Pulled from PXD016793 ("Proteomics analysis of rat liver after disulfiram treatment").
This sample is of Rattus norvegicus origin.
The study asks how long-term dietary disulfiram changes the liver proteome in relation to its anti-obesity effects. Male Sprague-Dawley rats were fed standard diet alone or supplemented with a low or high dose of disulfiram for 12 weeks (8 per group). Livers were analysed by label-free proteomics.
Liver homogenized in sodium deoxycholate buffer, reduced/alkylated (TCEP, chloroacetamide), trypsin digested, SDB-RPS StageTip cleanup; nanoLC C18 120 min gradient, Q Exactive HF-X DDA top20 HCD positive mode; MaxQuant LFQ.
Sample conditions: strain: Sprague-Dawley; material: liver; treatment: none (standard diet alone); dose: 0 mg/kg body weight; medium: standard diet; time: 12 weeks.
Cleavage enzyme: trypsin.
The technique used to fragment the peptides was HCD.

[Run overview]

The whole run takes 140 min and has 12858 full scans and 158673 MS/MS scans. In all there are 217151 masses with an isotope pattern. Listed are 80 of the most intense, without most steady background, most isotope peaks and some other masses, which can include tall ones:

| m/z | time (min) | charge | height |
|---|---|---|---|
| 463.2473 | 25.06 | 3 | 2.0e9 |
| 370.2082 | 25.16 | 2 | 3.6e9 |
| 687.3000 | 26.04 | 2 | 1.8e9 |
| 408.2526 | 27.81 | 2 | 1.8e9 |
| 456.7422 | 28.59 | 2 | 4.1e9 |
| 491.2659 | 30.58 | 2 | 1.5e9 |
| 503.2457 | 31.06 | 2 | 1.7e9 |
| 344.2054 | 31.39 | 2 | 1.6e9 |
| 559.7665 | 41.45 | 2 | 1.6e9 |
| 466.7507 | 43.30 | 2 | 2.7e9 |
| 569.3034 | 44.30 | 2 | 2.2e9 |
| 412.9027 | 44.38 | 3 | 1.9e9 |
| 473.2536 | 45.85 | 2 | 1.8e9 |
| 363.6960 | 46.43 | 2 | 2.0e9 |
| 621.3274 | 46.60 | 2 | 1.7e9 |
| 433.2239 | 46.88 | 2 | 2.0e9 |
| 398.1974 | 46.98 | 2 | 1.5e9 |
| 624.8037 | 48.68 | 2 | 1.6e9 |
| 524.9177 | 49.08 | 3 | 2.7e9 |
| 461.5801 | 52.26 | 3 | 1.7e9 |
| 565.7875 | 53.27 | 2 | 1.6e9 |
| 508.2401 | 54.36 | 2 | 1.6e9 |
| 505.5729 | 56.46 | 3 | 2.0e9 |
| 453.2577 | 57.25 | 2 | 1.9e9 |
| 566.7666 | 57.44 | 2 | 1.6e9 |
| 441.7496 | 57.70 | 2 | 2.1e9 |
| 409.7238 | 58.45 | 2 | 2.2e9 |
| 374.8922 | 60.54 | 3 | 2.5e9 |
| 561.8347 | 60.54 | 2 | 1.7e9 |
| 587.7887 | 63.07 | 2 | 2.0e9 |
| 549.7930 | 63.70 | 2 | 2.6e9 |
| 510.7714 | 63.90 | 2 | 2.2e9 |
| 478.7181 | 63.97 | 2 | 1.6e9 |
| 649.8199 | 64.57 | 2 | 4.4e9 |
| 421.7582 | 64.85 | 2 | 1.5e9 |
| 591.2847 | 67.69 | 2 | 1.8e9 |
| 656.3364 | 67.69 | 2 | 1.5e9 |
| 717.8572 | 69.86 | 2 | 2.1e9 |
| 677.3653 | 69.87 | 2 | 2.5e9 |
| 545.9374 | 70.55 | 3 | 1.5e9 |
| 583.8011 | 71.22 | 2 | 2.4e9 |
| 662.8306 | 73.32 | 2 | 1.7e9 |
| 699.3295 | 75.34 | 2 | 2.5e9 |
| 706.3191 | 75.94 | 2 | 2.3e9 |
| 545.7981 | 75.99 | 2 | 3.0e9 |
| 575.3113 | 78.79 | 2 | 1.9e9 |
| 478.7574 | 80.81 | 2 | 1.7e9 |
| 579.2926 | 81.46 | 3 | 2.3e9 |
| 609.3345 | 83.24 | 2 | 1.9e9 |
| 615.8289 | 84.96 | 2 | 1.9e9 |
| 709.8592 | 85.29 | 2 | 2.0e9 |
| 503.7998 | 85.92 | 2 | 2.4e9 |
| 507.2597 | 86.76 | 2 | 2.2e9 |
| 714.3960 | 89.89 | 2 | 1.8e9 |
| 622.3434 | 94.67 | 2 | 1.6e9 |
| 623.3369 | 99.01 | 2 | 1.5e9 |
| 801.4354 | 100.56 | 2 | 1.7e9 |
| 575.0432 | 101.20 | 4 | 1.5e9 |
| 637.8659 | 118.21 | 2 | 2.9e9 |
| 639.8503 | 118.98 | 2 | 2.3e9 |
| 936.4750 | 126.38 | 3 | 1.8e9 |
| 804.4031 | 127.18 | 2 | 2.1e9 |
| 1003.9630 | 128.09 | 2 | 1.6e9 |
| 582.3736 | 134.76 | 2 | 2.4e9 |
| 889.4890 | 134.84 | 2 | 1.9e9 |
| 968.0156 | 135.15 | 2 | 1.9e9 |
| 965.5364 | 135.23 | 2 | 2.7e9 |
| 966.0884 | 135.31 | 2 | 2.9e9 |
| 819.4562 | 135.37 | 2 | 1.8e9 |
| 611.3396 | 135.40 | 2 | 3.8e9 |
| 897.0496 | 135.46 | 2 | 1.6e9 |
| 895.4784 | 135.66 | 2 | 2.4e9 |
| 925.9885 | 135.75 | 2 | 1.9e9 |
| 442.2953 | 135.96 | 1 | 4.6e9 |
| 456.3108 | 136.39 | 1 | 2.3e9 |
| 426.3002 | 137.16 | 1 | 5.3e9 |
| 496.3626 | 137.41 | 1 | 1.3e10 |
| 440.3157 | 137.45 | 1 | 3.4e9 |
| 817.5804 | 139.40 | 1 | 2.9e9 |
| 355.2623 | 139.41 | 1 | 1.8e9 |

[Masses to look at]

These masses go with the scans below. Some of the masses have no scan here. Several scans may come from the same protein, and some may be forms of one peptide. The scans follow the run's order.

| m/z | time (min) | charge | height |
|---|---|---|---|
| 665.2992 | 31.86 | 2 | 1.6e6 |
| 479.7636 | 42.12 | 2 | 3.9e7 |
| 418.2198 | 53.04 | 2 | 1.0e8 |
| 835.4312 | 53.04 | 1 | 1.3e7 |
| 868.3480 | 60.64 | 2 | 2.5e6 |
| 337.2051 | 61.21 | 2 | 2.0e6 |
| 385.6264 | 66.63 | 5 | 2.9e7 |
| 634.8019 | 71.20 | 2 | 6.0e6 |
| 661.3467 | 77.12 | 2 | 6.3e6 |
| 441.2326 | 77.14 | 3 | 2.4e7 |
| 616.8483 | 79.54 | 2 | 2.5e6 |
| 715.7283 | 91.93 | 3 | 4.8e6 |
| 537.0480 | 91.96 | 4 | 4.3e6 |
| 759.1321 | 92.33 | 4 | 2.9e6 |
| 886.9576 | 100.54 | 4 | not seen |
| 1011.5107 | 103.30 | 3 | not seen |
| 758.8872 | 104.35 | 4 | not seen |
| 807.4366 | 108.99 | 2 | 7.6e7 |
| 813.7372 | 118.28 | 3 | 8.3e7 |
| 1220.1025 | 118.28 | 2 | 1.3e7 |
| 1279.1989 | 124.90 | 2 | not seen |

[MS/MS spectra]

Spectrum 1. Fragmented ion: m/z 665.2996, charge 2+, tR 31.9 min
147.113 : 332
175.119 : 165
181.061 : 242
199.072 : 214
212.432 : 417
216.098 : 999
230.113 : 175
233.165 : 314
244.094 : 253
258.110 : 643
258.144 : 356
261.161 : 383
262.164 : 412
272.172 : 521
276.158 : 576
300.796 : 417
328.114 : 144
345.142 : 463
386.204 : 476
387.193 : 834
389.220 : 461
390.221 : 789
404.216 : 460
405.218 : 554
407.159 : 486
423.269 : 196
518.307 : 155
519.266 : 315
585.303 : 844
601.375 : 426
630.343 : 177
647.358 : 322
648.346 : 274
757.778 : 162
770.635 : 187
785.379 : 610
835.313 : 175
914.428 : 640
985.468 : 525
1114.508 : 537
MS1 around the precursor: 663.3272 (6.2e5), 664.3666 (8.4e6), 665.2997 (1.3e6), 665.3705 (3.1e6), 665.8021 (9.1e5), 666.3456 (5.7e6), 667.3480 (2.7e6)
Likeliest peptide: SQEAEAEPSEPR [0.99]
From: Mannosidase beta like (Manbal, A0A8I5ZL12)
Matched peaks:
216.098,b2
585.303,y5
914.428,y8
785.379,y7
1114.508,y10
985.468,y9
272.172,y2
345.142,b3
199.072,b2-NH3
175.119,y1
328.114,b3-NH3

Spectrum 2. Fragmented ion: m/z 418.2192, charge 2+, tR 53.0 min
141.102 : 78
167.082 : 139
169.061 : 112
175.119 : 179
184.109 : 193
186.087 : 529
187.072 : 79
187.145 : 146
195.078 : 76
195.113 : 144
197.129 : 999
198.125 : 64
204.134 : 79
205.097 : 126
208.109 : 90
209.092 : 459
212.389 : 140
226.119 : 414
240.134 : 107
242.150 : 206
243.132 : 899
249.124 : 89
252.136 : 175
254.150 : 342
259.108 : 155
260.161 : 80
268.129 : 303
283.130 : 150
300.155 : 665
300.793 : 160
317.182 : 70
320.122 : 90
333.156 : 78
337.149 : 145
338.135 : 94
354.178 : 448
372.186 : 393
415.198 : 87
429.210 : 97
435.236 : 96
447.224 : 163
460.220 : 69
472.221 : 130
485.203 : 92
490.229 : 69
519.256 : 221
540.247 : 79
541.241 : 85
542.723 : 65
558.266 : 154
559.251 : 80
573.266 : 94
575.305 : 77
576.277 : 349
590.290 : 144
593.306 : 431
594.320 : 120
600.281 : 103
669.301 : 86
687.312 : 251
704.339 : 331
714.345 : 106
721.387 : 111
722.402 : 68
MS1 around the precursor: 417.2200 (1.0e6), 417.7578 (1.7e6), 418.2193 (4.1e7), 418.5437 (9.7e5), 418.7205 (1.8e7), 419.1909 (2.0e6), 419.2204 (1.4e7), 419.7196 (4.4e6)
Likeliest peptide: NKEFGQI [0.99]
From: medium-chain acyl-CoA ligase (Acsm1, B5DFA3)
Matched peaks:
243.132,y2-NH3
300.155,y3-NH3
354.178,b3-H2O
226.119,b2-NH3
372.186,b3
576.277,b5
704.339,b6
687.312,b6-NH3
519.256,b4
242.150,y2-H2O
447.224,y4-NH3
558.266,b5-H2O
721.387,y6
559.251,b5-NH3
260.161,y2
333.156,internal FGQ
317.182,y3

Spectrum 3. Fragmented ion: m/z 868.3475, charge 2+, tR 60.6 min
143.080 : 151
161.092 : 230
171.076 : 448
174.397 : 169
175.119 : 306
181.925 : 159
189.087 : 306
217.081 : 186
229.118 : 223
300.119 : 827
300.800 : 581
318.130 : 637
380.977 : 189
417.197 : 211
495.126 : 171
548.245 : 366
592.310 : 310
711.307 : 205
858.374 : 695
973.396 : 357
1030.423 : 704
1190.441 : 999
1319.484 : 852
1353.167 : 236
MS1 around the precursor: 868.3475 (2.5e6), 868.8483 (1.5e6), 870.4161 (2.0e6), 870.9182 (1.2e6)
Likeliest peptide: TSEVEC[Carbamidomethyl]GDFYNSGDR [0.99]
From: medium-chain acyl-CoA ligase (Acsm1, B5DFA3)
Matched peaks:
1190.441,y10
1319.484,y11
300.119,b3-H2O
1030.423,y9
858.374,y7
318.130,b3
171.076,b2-H2O
548.245,y5
973.396,y8
189.087,b2
175.119,y1
161.092,a2
229.118,internal EV
417.197,b4
711.307,y6
217.081,internal SE

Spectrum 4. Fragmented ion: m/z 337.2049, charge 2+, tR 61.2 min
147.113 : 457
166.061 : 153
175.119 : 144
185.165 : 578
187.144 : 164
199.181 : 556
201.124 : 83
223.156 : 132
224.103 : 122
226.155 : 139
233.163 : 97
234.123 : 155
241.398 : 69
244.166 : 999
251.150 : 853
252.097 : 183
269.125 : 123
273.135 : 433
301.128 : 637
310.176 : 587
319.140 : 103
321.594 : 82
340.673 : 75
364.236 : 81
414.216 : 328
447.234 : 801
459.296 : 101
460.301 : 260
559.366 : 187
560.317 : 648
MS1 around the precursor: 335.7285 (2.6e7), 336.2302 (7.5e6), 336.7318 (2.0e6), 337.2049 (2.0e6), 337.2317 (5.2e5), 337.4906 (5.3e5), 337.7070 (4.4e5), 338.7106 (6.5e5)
Likeliest peptide: no reliable match

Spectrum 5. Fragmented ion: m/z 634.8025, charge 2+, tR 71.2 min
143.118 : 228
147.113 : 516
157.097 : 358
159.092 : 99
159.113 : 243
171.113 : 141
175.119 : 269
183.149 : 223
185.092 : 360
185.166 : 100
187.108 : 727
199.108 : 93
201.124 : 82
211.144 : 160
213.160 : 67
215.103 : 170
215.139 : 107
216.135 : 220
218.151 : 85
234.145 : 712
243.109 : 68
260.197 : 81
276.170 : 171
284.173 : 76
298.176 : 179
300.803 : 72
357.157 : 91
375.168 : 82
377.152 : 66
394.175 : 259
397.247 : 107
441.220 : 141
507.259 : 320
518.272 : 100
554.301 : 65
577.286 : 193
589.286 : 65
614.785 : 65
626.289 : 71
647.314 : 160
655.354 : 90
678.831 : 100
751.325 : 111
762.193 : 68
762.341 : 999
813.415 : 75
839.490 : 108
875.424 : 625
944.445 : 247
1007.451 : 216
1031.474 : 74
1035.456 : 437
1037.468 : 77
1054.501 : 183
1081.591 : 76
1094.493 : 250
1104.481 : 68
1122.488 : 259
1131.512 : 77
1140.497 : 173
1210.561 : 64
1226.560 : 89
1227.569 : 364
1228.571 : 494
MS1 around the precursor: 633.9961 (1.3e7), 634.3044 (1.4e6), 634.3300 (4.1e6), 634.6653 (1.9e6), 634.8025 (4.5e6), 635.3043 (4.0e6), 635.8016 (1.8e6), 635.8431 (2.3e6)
Likeliest peptide: DVFREDLC[Carbamidomethyl]SK [0.99]
From: Proteasome activator complex subunit 1 (Psme1, Q63797)
Matched peaks:
762.341,b6
187.108,a2
234.145,y2
875.424,b7
147.113,y1
1035.456,b8
507.259,y4
394.175,y3
1122.488,b9
1094.493,a9
216.135,y2-H2O
577.286,y9(2+)
1054.501,y8
215.103,b2
647.314,b5
751.325,y6
518.272,b4
1037.468,y8-NH3
626.289,parent-NH3(2+)
1104.481,b9-H2O
377.152,y3-NH3

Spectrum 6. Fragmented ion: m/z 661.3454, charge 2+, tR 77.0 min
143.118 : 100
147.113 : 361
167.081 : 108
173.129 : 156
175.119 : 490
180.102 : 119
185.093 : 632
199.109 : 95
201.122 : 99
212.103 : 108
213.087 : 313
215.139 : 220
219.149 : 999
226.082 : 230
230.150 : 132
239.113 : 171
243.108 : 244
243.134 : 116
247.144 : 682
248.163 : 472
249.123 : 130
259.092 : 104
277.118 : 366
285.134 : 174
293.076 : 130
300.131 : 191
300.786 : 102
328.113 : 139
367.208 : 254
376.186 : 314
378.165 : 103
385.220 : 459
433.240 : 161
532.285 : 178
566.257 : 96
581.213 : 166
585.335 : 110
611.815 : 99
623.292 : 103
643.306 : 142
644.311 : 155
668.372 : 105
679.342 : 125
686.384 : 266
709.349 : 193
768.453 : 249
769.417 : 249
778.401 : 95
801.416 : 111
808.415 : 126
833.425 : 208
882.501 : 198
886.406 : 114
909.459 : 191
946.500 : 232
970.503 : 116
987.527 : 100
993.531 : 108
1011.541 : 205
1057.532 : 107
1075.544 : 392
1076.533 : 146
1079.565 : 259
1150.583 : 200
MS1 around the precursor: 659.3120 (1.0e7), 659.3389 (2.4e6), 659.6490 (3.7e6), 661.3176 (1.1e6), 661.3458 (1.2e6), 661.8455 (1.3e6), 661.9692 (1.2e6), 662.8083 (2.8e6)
Likeliest peptide: VFELM[Oxidation]TSLHTK [0.99]
From: Proteasome activator complex subunit 1 (Psme1, Q63797)
Matched peaks:
219.149,a2
247.144,b2
248.163,y2
385.220,y3
1075.544,y9
147.113,y1
376.186,b3
686.384,y6
367.208,y3-H2O
769.417,y7-CH4SO
946.500,y8
833.425,y7
882.501,y8-CH4SO
230.150,y2-H2O
585.335,y5
1057.532,y9-H2O
668.372,y6-H2O
611.815,y10(2+)

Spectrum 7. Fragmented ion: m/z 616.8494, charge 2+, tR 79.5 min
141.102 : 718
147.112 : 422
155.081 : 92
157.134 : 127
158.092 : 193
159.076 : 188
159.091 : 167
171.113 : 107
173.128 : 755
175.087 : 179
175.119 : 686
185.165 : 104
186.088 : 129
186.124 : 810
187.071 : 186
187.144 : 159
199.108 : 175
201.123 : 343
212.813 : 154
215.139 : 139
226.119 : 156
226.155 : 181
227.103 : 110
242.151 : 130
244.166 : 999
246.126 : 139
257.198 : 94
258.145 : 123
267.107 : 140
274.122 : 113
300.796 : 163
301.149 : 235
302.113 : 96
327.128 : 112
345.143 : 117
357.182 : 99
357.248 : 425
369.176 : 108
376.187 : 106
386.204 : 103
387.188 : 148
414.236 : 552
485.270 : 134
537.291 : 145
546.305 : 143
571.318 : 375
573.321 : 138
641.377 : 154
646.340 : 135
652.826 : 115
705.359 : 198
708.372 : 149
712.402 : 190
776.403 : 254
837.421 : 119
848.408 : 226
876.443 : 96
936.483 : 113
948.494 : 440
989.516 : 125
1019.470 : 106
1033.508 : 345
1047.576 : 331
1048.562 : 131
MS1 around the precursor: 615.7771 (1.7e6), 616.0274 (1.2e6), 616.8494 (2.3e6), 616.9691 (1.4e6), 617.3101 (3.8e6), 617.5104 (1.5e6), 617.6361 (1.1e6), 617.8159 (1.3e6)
Likeliest peptide: K[Carbamidomethyl]VEFVSELPK [0.65] or [Carbamidomethyl]-KVEFVSELPK [0.25]
From: medium-chain acyl-CoA ligase (Acsm1, B5DFA3)
Matched peaks under the best match:
244.166,y2
414.236,b3
948.494,y8
357.248,y3
147.112,y1
1047.576,y9
226.155,y2-H2O
573.321,y5
989.516,b8
376.187,internal VEF
876.443,b7
257.198,a2

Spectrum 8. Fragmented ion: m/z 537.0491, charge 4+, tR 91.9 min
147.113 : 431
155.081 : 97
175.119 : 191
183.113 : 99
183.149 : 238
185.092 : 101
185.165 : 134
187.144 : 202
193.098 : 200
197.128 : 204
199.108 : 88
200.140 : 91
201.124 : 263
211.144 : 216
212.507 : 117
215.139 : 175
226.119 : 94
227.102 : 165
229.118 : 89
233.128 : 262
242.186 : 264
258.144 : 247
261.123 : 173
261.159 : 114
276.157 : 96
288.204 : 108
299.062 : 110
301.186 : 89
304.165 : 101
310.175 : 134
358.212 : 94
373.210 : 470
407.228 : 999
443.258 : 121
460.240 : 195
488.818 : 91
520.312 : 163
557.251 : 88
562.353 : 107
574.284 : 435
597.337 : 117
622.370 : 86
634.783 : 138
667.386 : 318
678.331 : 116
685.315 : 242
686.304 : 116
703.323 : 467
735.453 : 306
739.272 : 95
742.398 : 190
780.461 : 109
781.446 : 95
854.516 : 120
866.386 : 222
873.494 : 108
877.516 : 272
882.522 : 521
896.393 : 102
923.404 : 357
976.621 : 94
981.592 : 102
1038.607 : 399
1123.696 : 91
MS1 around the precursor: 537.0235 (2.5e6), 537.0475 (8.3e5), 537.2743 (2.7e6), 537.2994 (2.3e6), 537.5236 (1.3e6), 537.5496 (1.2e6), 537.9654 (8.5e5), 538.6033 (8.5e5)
Likeliest peptide: IKPTRPLGLFVGYENSPEK [0.99]
From: medium-chain acyl-CoA ligase (Acsm1, B5DFA3)
Matched peaks:
373.210,y3
703.323,y6
574.284,y5
147.113,y1
923.404,y8
242.186,b2
258.144,y2-H2O
685.315,y6-H2O
866.386,y7
460.240,y4
686.304,y6-NH3
562.353,b10(2+)
304.165,internal FVG
276.157,y2
976.621,b9
488.818,b9(2+)
1123.696,b10
557.251,y5-NH3
622.370,internal PTRPLG
Likely co-fragmented peptide: KKGEPGPPDC[Carbamidomethyl]DSPLFLPYK (4+, m/z 537.02): y2 310.175, y3 407.228, b4 443.258, y4 520.312, b6 597.337, y6 780.461, y7 877.516

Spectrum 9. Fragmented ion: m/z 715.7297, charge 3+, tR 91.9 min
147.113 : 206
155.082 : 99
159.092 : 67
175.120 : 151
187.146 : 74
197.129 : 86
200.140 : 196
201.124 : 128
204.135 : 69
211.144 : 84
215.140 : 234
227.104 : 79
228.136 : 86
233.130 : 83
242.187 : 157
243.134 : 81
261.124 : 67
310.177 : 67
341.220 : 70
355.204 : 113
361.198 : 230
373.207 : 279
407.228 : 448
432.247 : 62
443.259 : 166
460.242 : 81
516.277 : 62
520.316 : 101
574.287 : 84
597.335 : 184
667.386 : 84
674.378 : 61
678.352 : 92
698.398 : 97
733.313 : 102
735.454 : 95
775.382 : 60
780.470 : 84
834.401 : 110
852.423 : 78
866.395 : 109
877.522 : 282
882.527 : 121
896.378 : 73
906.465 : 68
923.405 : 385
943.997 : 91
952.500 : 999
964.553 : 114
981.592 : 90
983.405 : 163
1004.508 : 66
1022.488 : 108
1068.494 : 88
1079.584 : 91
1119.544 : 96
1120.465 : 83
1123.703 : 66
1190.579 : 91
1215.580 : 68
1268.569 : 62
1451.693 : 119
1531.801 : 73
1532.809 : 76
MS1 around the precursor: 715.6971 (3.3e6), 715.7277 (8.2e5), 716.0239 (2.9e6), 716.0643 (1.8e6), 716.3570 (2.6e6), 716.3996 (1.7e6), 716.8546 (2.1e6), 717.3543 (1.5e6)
Same neutral mass as scan 8, at another charge and at about the same time. Shared peaks include scan 8's b2, b10, y1, y3, y4, y5, y7 and y8.
Likeliest peptide: IKPTRPLGLFVGYENSPEK [0.90]
From: medium-chain acyl-CoA ligase (Acsm1, B5DFA3)
Matched peaks:
952.500,y17(2+)
923.405,y8
373.207,y3
147.113,y1
242.187,b2
355.204,y3-H2O
866.395,y7
1022.488,y9
943.997,y17-NH3(2+)
574.287,y5
460.242,y4
1532.809,y14-H2O isotope
1531.801,y14-H2O
1123.703,b10
Likely co-fragmented peptide: NLLKEESIVHSYPC[Carbamidomethyl]DWR (3+, m/z 716.02): y1 175.120, b2 228.136, b3 341.220, y2 361.198, y5 733.313, y6 896.378, y7 983.405, y8 1120.465

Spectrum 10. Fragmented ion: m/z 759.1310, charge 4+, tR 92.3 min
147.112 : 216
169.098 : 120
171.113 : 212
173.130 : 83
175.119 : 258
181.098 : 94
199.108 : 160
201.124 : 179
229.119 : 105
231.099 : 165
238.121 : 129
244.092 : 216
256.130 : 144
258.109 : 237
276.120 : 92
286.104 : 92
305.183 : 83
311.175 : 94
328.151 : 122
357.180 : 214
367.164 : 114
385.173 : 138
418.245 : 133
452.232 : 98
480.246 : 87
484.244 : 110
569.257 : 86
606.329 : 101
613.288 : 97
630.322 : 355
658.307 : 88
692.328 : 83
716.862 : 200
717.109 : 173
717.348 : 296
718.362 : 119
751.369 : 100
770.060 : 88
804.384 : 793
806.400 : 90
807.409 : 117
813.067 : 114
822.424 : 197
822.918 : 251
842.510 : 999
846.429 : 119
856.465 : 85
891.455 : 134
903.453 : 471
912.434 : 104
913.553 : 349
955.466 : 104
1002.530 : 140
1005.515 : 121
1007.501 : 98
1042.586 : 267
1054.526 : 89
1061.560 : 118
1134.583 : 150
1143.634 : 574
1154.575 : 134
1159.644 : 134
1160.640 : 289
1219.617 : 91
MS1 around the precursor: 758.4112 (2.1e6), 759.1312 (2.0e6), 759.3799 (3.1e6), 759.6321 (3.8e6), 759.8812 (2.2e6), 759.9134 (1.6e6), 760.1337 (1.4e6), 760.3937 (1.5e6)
Likeliest peptide: IGPTEVEN[Deamidated]ALVEHPAVSESAVVSSPDKDR [0.85] or none of these [0.15]
From: medium-chain acyl-CoA ligase (Acsm1, B5DFA3)
Matched peaks:
804.384,y7
903.453,y8
630.322,y5
717.348,y6
175.119,y1
171.113,b2
822.424,y16(2+)
256.130,internal GPT
1002.530,y9
385.173,internal GPTE
1154.575,y22(2+)
418.245,y3
238.121,internal GPT-H2O
328.151,internal PTE
1061.560,y20(2+)
813.067,y23(3+)
484.244,internal PAVSE
912.434,b9
955.466,y18(2+)
452.232,y8(2+)
1007.501,b10-H2O
613.288,y5-NH3
770.060,y22(3+)
480.246,b5-H2O

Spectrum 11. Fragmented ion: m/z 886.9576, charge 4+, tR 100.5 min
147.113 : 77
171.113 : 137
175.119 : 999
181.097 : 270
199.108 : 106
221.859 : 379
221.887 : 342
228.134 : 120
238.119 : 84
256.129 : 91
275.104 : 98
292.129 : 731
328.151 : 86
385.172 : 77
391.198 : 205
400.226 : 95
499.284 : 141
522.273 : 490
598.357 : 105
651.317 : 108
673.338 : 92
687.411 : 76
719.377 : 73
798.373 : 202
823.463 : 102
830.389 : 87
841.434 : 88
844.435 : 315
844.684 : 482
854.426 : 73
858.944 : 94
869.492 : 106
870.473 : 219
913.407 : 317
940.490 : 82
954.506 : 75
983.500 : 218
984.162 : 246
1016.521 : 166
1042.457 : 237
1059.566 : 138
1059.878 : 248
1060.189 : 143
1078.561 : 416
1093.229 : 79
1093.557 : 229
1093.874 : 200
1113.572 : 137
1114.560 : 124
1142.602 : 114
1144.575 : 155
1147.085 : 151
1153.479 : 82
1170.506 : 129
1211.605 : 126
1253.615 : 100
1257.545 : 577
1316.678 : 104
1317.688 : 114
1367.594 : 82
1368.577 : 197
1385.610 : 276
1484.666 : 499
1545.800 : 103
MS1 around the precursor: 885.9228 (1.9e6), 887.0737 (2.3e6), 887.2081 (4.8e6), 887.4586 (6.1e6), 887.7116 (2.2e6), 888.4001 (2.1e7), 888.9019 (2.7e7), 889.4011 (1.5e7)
Compared with scan 10, this peptide measures about 511.31 Da heavier. Shared peaks include scan 10's b2. Shifted by that mass, divided by the ion's charge: that scan's y22(3+) to 940.490 (y27(3+) here), y23(3+) to 983.500 (y28(3+) here).
Likeliest peptide: IGPTEVENALVEHPAVSESAVVSSPDKDRGEVVK [0.90]
From: medium-chain acyl-CoA ligase (Acsm1, B5DFA3)
Matched peaks:
844.684,y32(4+) isotope
1078.561,y21(2+)
844.435,y32(4+)
1093.557,y31(3+) isotope
983.500,y28(3+)
1016.521,y29(3+)
1144.575,y33(3+)
1147.085,y22(2+)
171.113,b2
1211.605,y23(2+)
1142.602,y10
1317.688,y25(2+)
1316.678,y12
940.490,y27(3+)
1093.229,y31(3+)
147.113,y1
687.411,y6
719.377,y21(3+)

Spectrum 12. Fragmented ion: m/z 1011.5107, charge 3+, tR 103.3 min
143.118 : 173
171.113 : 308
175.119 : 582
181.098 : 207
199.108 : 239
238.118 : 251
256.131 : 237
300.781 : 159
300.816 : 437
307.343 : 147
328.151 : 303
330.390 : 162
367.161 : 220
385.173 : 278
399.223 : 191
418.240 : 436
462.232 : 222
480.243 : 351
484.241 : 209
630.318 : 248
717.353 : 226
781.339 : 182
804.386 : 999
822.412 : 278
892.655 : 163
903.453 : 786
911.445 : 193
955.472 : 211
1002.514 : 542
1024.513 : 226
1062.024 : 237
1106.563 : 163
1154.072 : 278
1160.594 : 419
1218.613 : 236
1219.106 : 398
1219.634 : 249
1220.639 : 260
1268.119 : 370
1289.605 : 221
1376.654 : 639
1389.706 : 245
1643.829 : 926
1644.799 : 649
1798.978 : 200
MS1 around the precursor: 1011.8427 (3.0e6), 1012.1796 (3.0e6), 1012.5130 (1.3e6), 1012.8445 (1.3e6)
Relative to scan 10, this peptide measures about 0.98 Da lighter. The peaks in common include scan 10's y3, y5, y6, y7, y8, y9, y16(2+) and y18(2+). Moved by the same mass, divided by the ion's charge: scan 10's b9 to 911.445, y22(2+) to 1154.072.
Likeliest peptide: IGPTEVENALVEHPAVSESAVVSSPDKDR [0.99]
From: medium-chain acyl-CoA ligase (Acsm1, B5DFA3)
Matched peaks:
804.386,y7
1643.829,y16
903.453,y8
1376.654,y13
175.119,y1
1002.514,y9
418.240,y3
1160.594,y11
1219.106,y23(2+) isotope
1268.119,y24(2+)
480.243,b5-H2O
171.113,b2
328.151,internal PTE
822.412,y16(2+)
385.173,internal GPTE
1154.072,y22(2+)
238.118,internal GPT-H2O
630.318,y5
1389.706,b13
199.108,internal PT
256.131,internal GPT
1218.613,y23(2+)
717.353,y6
1024.513,b10
955.472,y18(2+)
484.241,internal PAVSE
181.098,internal PT-H2O
911.445,b9
143.118,a2
1106.563,b11-NH3

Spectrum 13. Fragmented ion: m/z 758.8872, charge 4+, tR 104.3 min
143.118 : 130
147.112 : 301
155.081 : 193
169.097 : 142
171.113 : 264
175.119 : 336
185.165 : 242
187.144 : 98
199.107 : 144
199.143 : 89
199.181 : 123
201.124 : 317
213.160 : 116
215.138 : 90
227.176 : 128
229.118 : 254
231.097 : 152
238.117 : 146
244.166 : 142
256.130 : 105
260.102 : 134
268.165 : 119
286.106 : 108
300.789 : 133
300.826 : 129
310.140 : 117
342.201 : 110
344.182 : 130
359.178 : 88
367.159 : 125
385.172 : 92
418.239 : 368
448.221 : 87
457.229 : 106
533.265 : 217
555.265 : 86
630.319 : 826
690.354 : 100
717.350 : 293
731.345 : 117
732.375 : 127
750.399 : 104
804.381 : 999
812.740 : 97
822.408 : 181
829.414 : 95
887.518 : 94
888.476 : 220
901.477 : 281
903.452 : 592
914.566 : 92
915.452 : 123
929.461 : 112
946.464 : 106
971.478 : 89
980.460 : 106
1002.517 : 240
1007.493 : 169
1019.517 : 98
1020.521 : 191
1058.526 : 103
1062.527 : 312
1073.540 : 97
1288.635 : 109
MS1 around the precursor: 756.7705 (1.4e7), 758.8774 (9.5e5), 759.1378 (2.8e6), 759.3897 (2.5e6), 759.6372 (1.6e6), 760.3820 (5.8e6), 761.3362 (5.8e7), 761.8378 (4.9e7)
Same neutral mass as scan 12, at another charge. Recurring here: that scan's y1, y3, y5, y6, y7, y8, y9 and y16(2+).
Likeliest peptide: IGPTEVENALVEHPAVSESAVVSSPDKDR [0.90]
From: medium-chain acyl-CoA ligase (Acsm1, B5DFA3)
Matched peaks:
804.381,y7
630.319,y5
903.452,y8
418.239,y3
175.119,y1
201.124,internal EV-CO
717.350,y6
171.113,b2
229.118,internal EV
185.165,internal LV-CO
1002.517,y9
533.265,y4
155.081,internal GP
822.408,y16(2+)
1007.493,b10-NH3
231.097,internal TE
238.117,internal GPT-H2O
199.107,internal PT
169.097,internal PA
143.118,a2
268.165,b3
213.160,internal LV
342.201,internal LVE
946.464,y18-H2O(2+)
256.130,internal GPT
812.740,y23(3+)
385.172,internal GPTE
971.478,b19-H2O(2+)
199.143,internal VV
359.178,y6(2+)

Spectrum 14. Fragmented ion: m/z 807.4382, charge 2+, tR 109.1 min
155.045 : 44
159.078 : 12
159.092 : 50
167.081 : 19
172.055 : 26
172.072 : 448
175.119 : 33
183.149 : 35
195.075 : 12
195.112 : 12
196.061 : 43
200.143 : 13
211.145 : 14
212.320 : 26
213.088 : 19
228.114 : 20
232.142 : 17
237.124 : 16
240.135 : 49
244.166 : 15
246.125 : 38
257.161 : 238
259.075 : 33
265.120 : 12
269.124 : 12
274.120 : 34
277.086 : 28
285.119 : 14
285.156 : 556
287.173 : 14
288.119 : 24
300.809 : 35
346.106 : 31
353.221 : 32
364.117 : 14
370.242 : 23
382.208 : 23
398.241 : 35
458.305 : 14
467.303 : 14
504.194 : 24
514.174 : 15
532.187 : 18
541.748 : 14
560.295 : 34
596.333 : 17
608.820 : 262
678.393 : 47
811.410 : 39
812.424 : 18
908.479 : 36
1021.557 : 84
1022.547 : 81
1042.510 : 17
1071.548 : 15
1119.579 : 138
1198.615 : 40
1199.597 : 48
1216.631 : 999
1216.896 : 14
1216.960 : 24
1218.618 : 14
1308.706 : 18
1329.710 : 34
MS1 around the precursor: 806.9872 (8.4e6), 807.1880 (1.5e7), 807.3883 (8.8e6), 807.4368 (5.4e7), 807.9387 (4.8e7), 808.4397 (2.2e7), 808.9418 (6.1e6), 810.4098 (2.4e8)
Likeliest peptide: GNILPPNTEGYIGIR [0.99]
From: medium-chain acyl-CoA ligase (Acsm1, B5DFA3)
Matched peaks:
1216.631,y11
285.156,b3
172.072,b2
608.820,y11(2+)
257.161,a3
1119.579,y10
1199.597,y11-NH3
678.393,y6
155.045,b2-NH3
1198.615,y11-H2O
908.479,y8
183.149,internal LP-CO
398.241,b4
1329.710,y12
560.295,y10(2+)
175.119,y1
288.119,internal TEG
370.242,a4
458.305,y4
211.145,internal LP
195.112,internal PP

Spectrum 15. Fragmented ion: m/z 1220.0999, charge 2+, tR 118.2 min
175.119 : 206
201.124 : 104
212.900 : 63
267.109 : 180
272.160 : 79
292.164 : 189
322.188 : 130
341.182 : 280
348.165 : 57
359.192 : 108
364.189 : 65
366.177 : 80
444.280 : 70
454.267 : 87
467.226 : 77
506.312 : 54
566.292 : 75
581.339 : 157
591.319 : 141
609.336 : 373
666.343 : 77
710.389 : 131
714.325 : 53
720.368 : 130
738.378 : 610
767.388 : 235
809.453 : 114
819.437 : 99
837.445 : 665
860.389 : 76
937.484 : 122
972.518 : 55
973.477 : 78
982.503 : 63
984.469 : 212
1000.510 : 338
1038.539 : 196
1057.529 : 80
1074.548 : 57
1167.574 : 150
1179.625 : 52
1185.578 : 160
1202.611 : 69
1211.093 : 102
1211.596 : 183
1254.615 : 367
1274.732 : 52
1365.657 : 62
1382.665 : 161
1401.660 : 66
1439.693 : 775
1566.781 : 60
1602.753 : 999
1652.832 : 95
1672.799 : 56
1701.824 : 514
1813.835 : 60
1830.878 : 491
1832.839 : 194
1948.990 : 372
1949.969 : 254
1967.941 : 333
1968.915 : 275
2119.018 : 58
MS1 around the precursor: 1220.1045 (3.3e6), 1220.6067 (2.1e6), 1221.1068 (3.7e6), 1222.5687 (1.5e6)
Likeliest peptide: TGLSIHEVYGQSETGITC[Carbamidomethyl]AIFR [0.99]
From: medium-chain acyl-CoA ligase (Acsm1, B5DFA3)
Matched peaks:
1602.753,y14
1439.693,y13
837.445,b8
738.378,b7
1701.824,y15
1830.878,y16
609.336,b6
1254.615,y11
1000.510,b9
1967.941,y17
341.182,b4-H2O
767.388,y6
984.469,y17(2+)
175.119,y1
1038.539,y9
1211.596,parent-NH3(2+)
267.109,internal HE
1382.665,y12
1185.578,b11
581.339,a6
1167.574,y10
591.319,b6-H2O
322.188,y2
720.368,b7-H2O
937.484,y8
809.453,a8
359.192,b4
201.124,internal LS
1211.093,parent-H2O(2+)
819.437,b8-H2O
454.267,b5-H2O
366.177,internal HEV
1057.529,b10
272.160,b3
467.226,internal SIHE
666.343,y5
1401.660,b13
982.503,b9-H2O
1365.657,y12-NH3
1813.835,y16-NH3
348.165,internal HEV-H2O
1672.799,b16
972.518,a9
506.312,y4

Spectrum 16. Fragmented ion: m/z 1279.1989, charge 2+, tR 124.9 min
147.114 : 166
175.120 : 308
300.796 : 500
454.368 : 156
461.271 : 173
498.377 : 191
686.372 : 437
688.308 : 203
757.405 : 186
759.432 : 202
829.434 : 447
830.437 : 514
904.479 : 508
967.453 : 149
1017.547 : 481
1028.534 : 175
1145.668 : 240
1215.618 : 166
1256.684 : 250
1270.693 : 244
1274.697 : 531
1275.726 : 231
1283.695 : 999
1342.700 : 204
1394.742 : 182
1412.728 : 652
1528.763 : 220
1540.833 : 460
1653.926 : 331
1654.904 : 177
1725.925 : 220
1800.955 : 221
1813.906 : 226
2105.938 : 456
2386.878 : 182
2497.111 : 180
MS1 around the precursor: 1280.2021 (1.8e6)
Likeliest peptide: KISELDAFLKEPALNEANLSNLK [0.90]
From: Proteasome activator complex subunit 1 (Psme1, Q63797)
Matched peaks:
1283.695,y12
1412.728,y13
1274.697,b11
904.479,b8
1017.547,b9
1540.833,y14
686.372,b6
1653.926,y15
1256.684,b11-H2O
1270.693,parent-NH3(2+)
1145.668,b10
1800.955,y16
759.432,y7
757.405,b7
1394.742,y13-H2O
461.271,y4
147.114,y1

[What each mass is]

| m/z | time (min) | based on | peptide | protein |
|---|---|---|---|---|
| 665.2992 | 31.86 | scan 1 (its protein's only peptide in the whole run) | SQEAEAEPSEPR | Manbal (rests on one peptide) |
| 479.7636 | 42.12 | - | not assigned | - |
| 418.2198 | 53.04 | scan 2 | NKEFGQI | Acsm1 |
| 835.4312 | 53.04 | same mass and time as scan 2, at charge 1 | NKEFGQI | Acsm1 |
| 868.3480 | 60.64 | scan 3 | TSEVEC[Carbamidomethyl]GDFYNSGDR | Acsm1 |
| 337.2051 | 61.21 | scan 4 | not assigned | - |
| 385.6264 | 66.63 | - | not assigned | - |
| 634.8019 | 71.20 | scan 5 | DVFREDLC[Carbamidomethyl]SK | Psme1 |
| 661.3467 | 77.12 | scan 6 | VFELM[Oxidation]TSLHTK | Psme1 |
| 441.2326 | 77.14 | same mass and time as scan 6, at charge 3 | VFELM[Oxidation]TSLHTK | Psme1 |
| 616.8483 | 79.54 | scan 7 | K[Carbamidomethyl]VEFVSELPK (site uncertain) | Acsm1 |
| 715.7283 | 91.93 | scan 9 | IKPTRPLGLFVGYENSPEK | Acsm1 |
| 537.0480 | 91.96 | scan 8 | IKPTRPLGLFVGYENSPEK | Acsm1 |
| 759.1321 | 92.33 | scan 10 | IGPTEVEN[Deamidated]ALVEHPAVSESAVVSSPDKDR | Acsm1 |
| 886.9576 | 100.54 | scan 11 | IGPTEVENALVEHPAVSESAVVSSPDKDRGEVVK | Acsm1 |
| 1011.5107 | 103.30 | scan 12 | IGPTEVENALVEHPAVSESAVVSSPDKDR | Acsm1 |
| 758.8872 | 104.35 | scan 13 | IGPTEVENALVEHPAVSESAVVSSPDKDR | Acsm1 |
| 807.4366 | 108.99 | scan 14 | GNILPPNTEGYIGIR | Acsm1 |
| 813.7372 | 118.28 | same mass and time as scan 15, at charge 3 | TGLSIHEVYGQSETGITC[Carbamidomethyl]AIFR | Acsm1 |
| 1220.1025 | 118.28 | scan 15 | TGLSIHEVYGQSETGITC[Carbamidomethyl]AIFR | Acsm1 |
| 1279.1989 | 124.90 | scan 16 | KISELDAFLKEPALNEANLSNLK | Psme1 |

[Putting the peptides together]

- Scans 2, 3, 7, 8, 9, 10, 11, 12, 13, 14 and 15: 8 peptides of medium-chain acyl-CoA ligase (Acsm1, B5DFA3). These scans cover residues 359-380, 405-453, 479-512, 549-558 and 571-577 of its 577 residues.
- Scans 5, 6 and 16: 3 peptides of Proteasome activator complex subunit 1 (Psme1, Q63797). These scans cover residues 15-24, 36-58 and 156-166 of its 249 residues.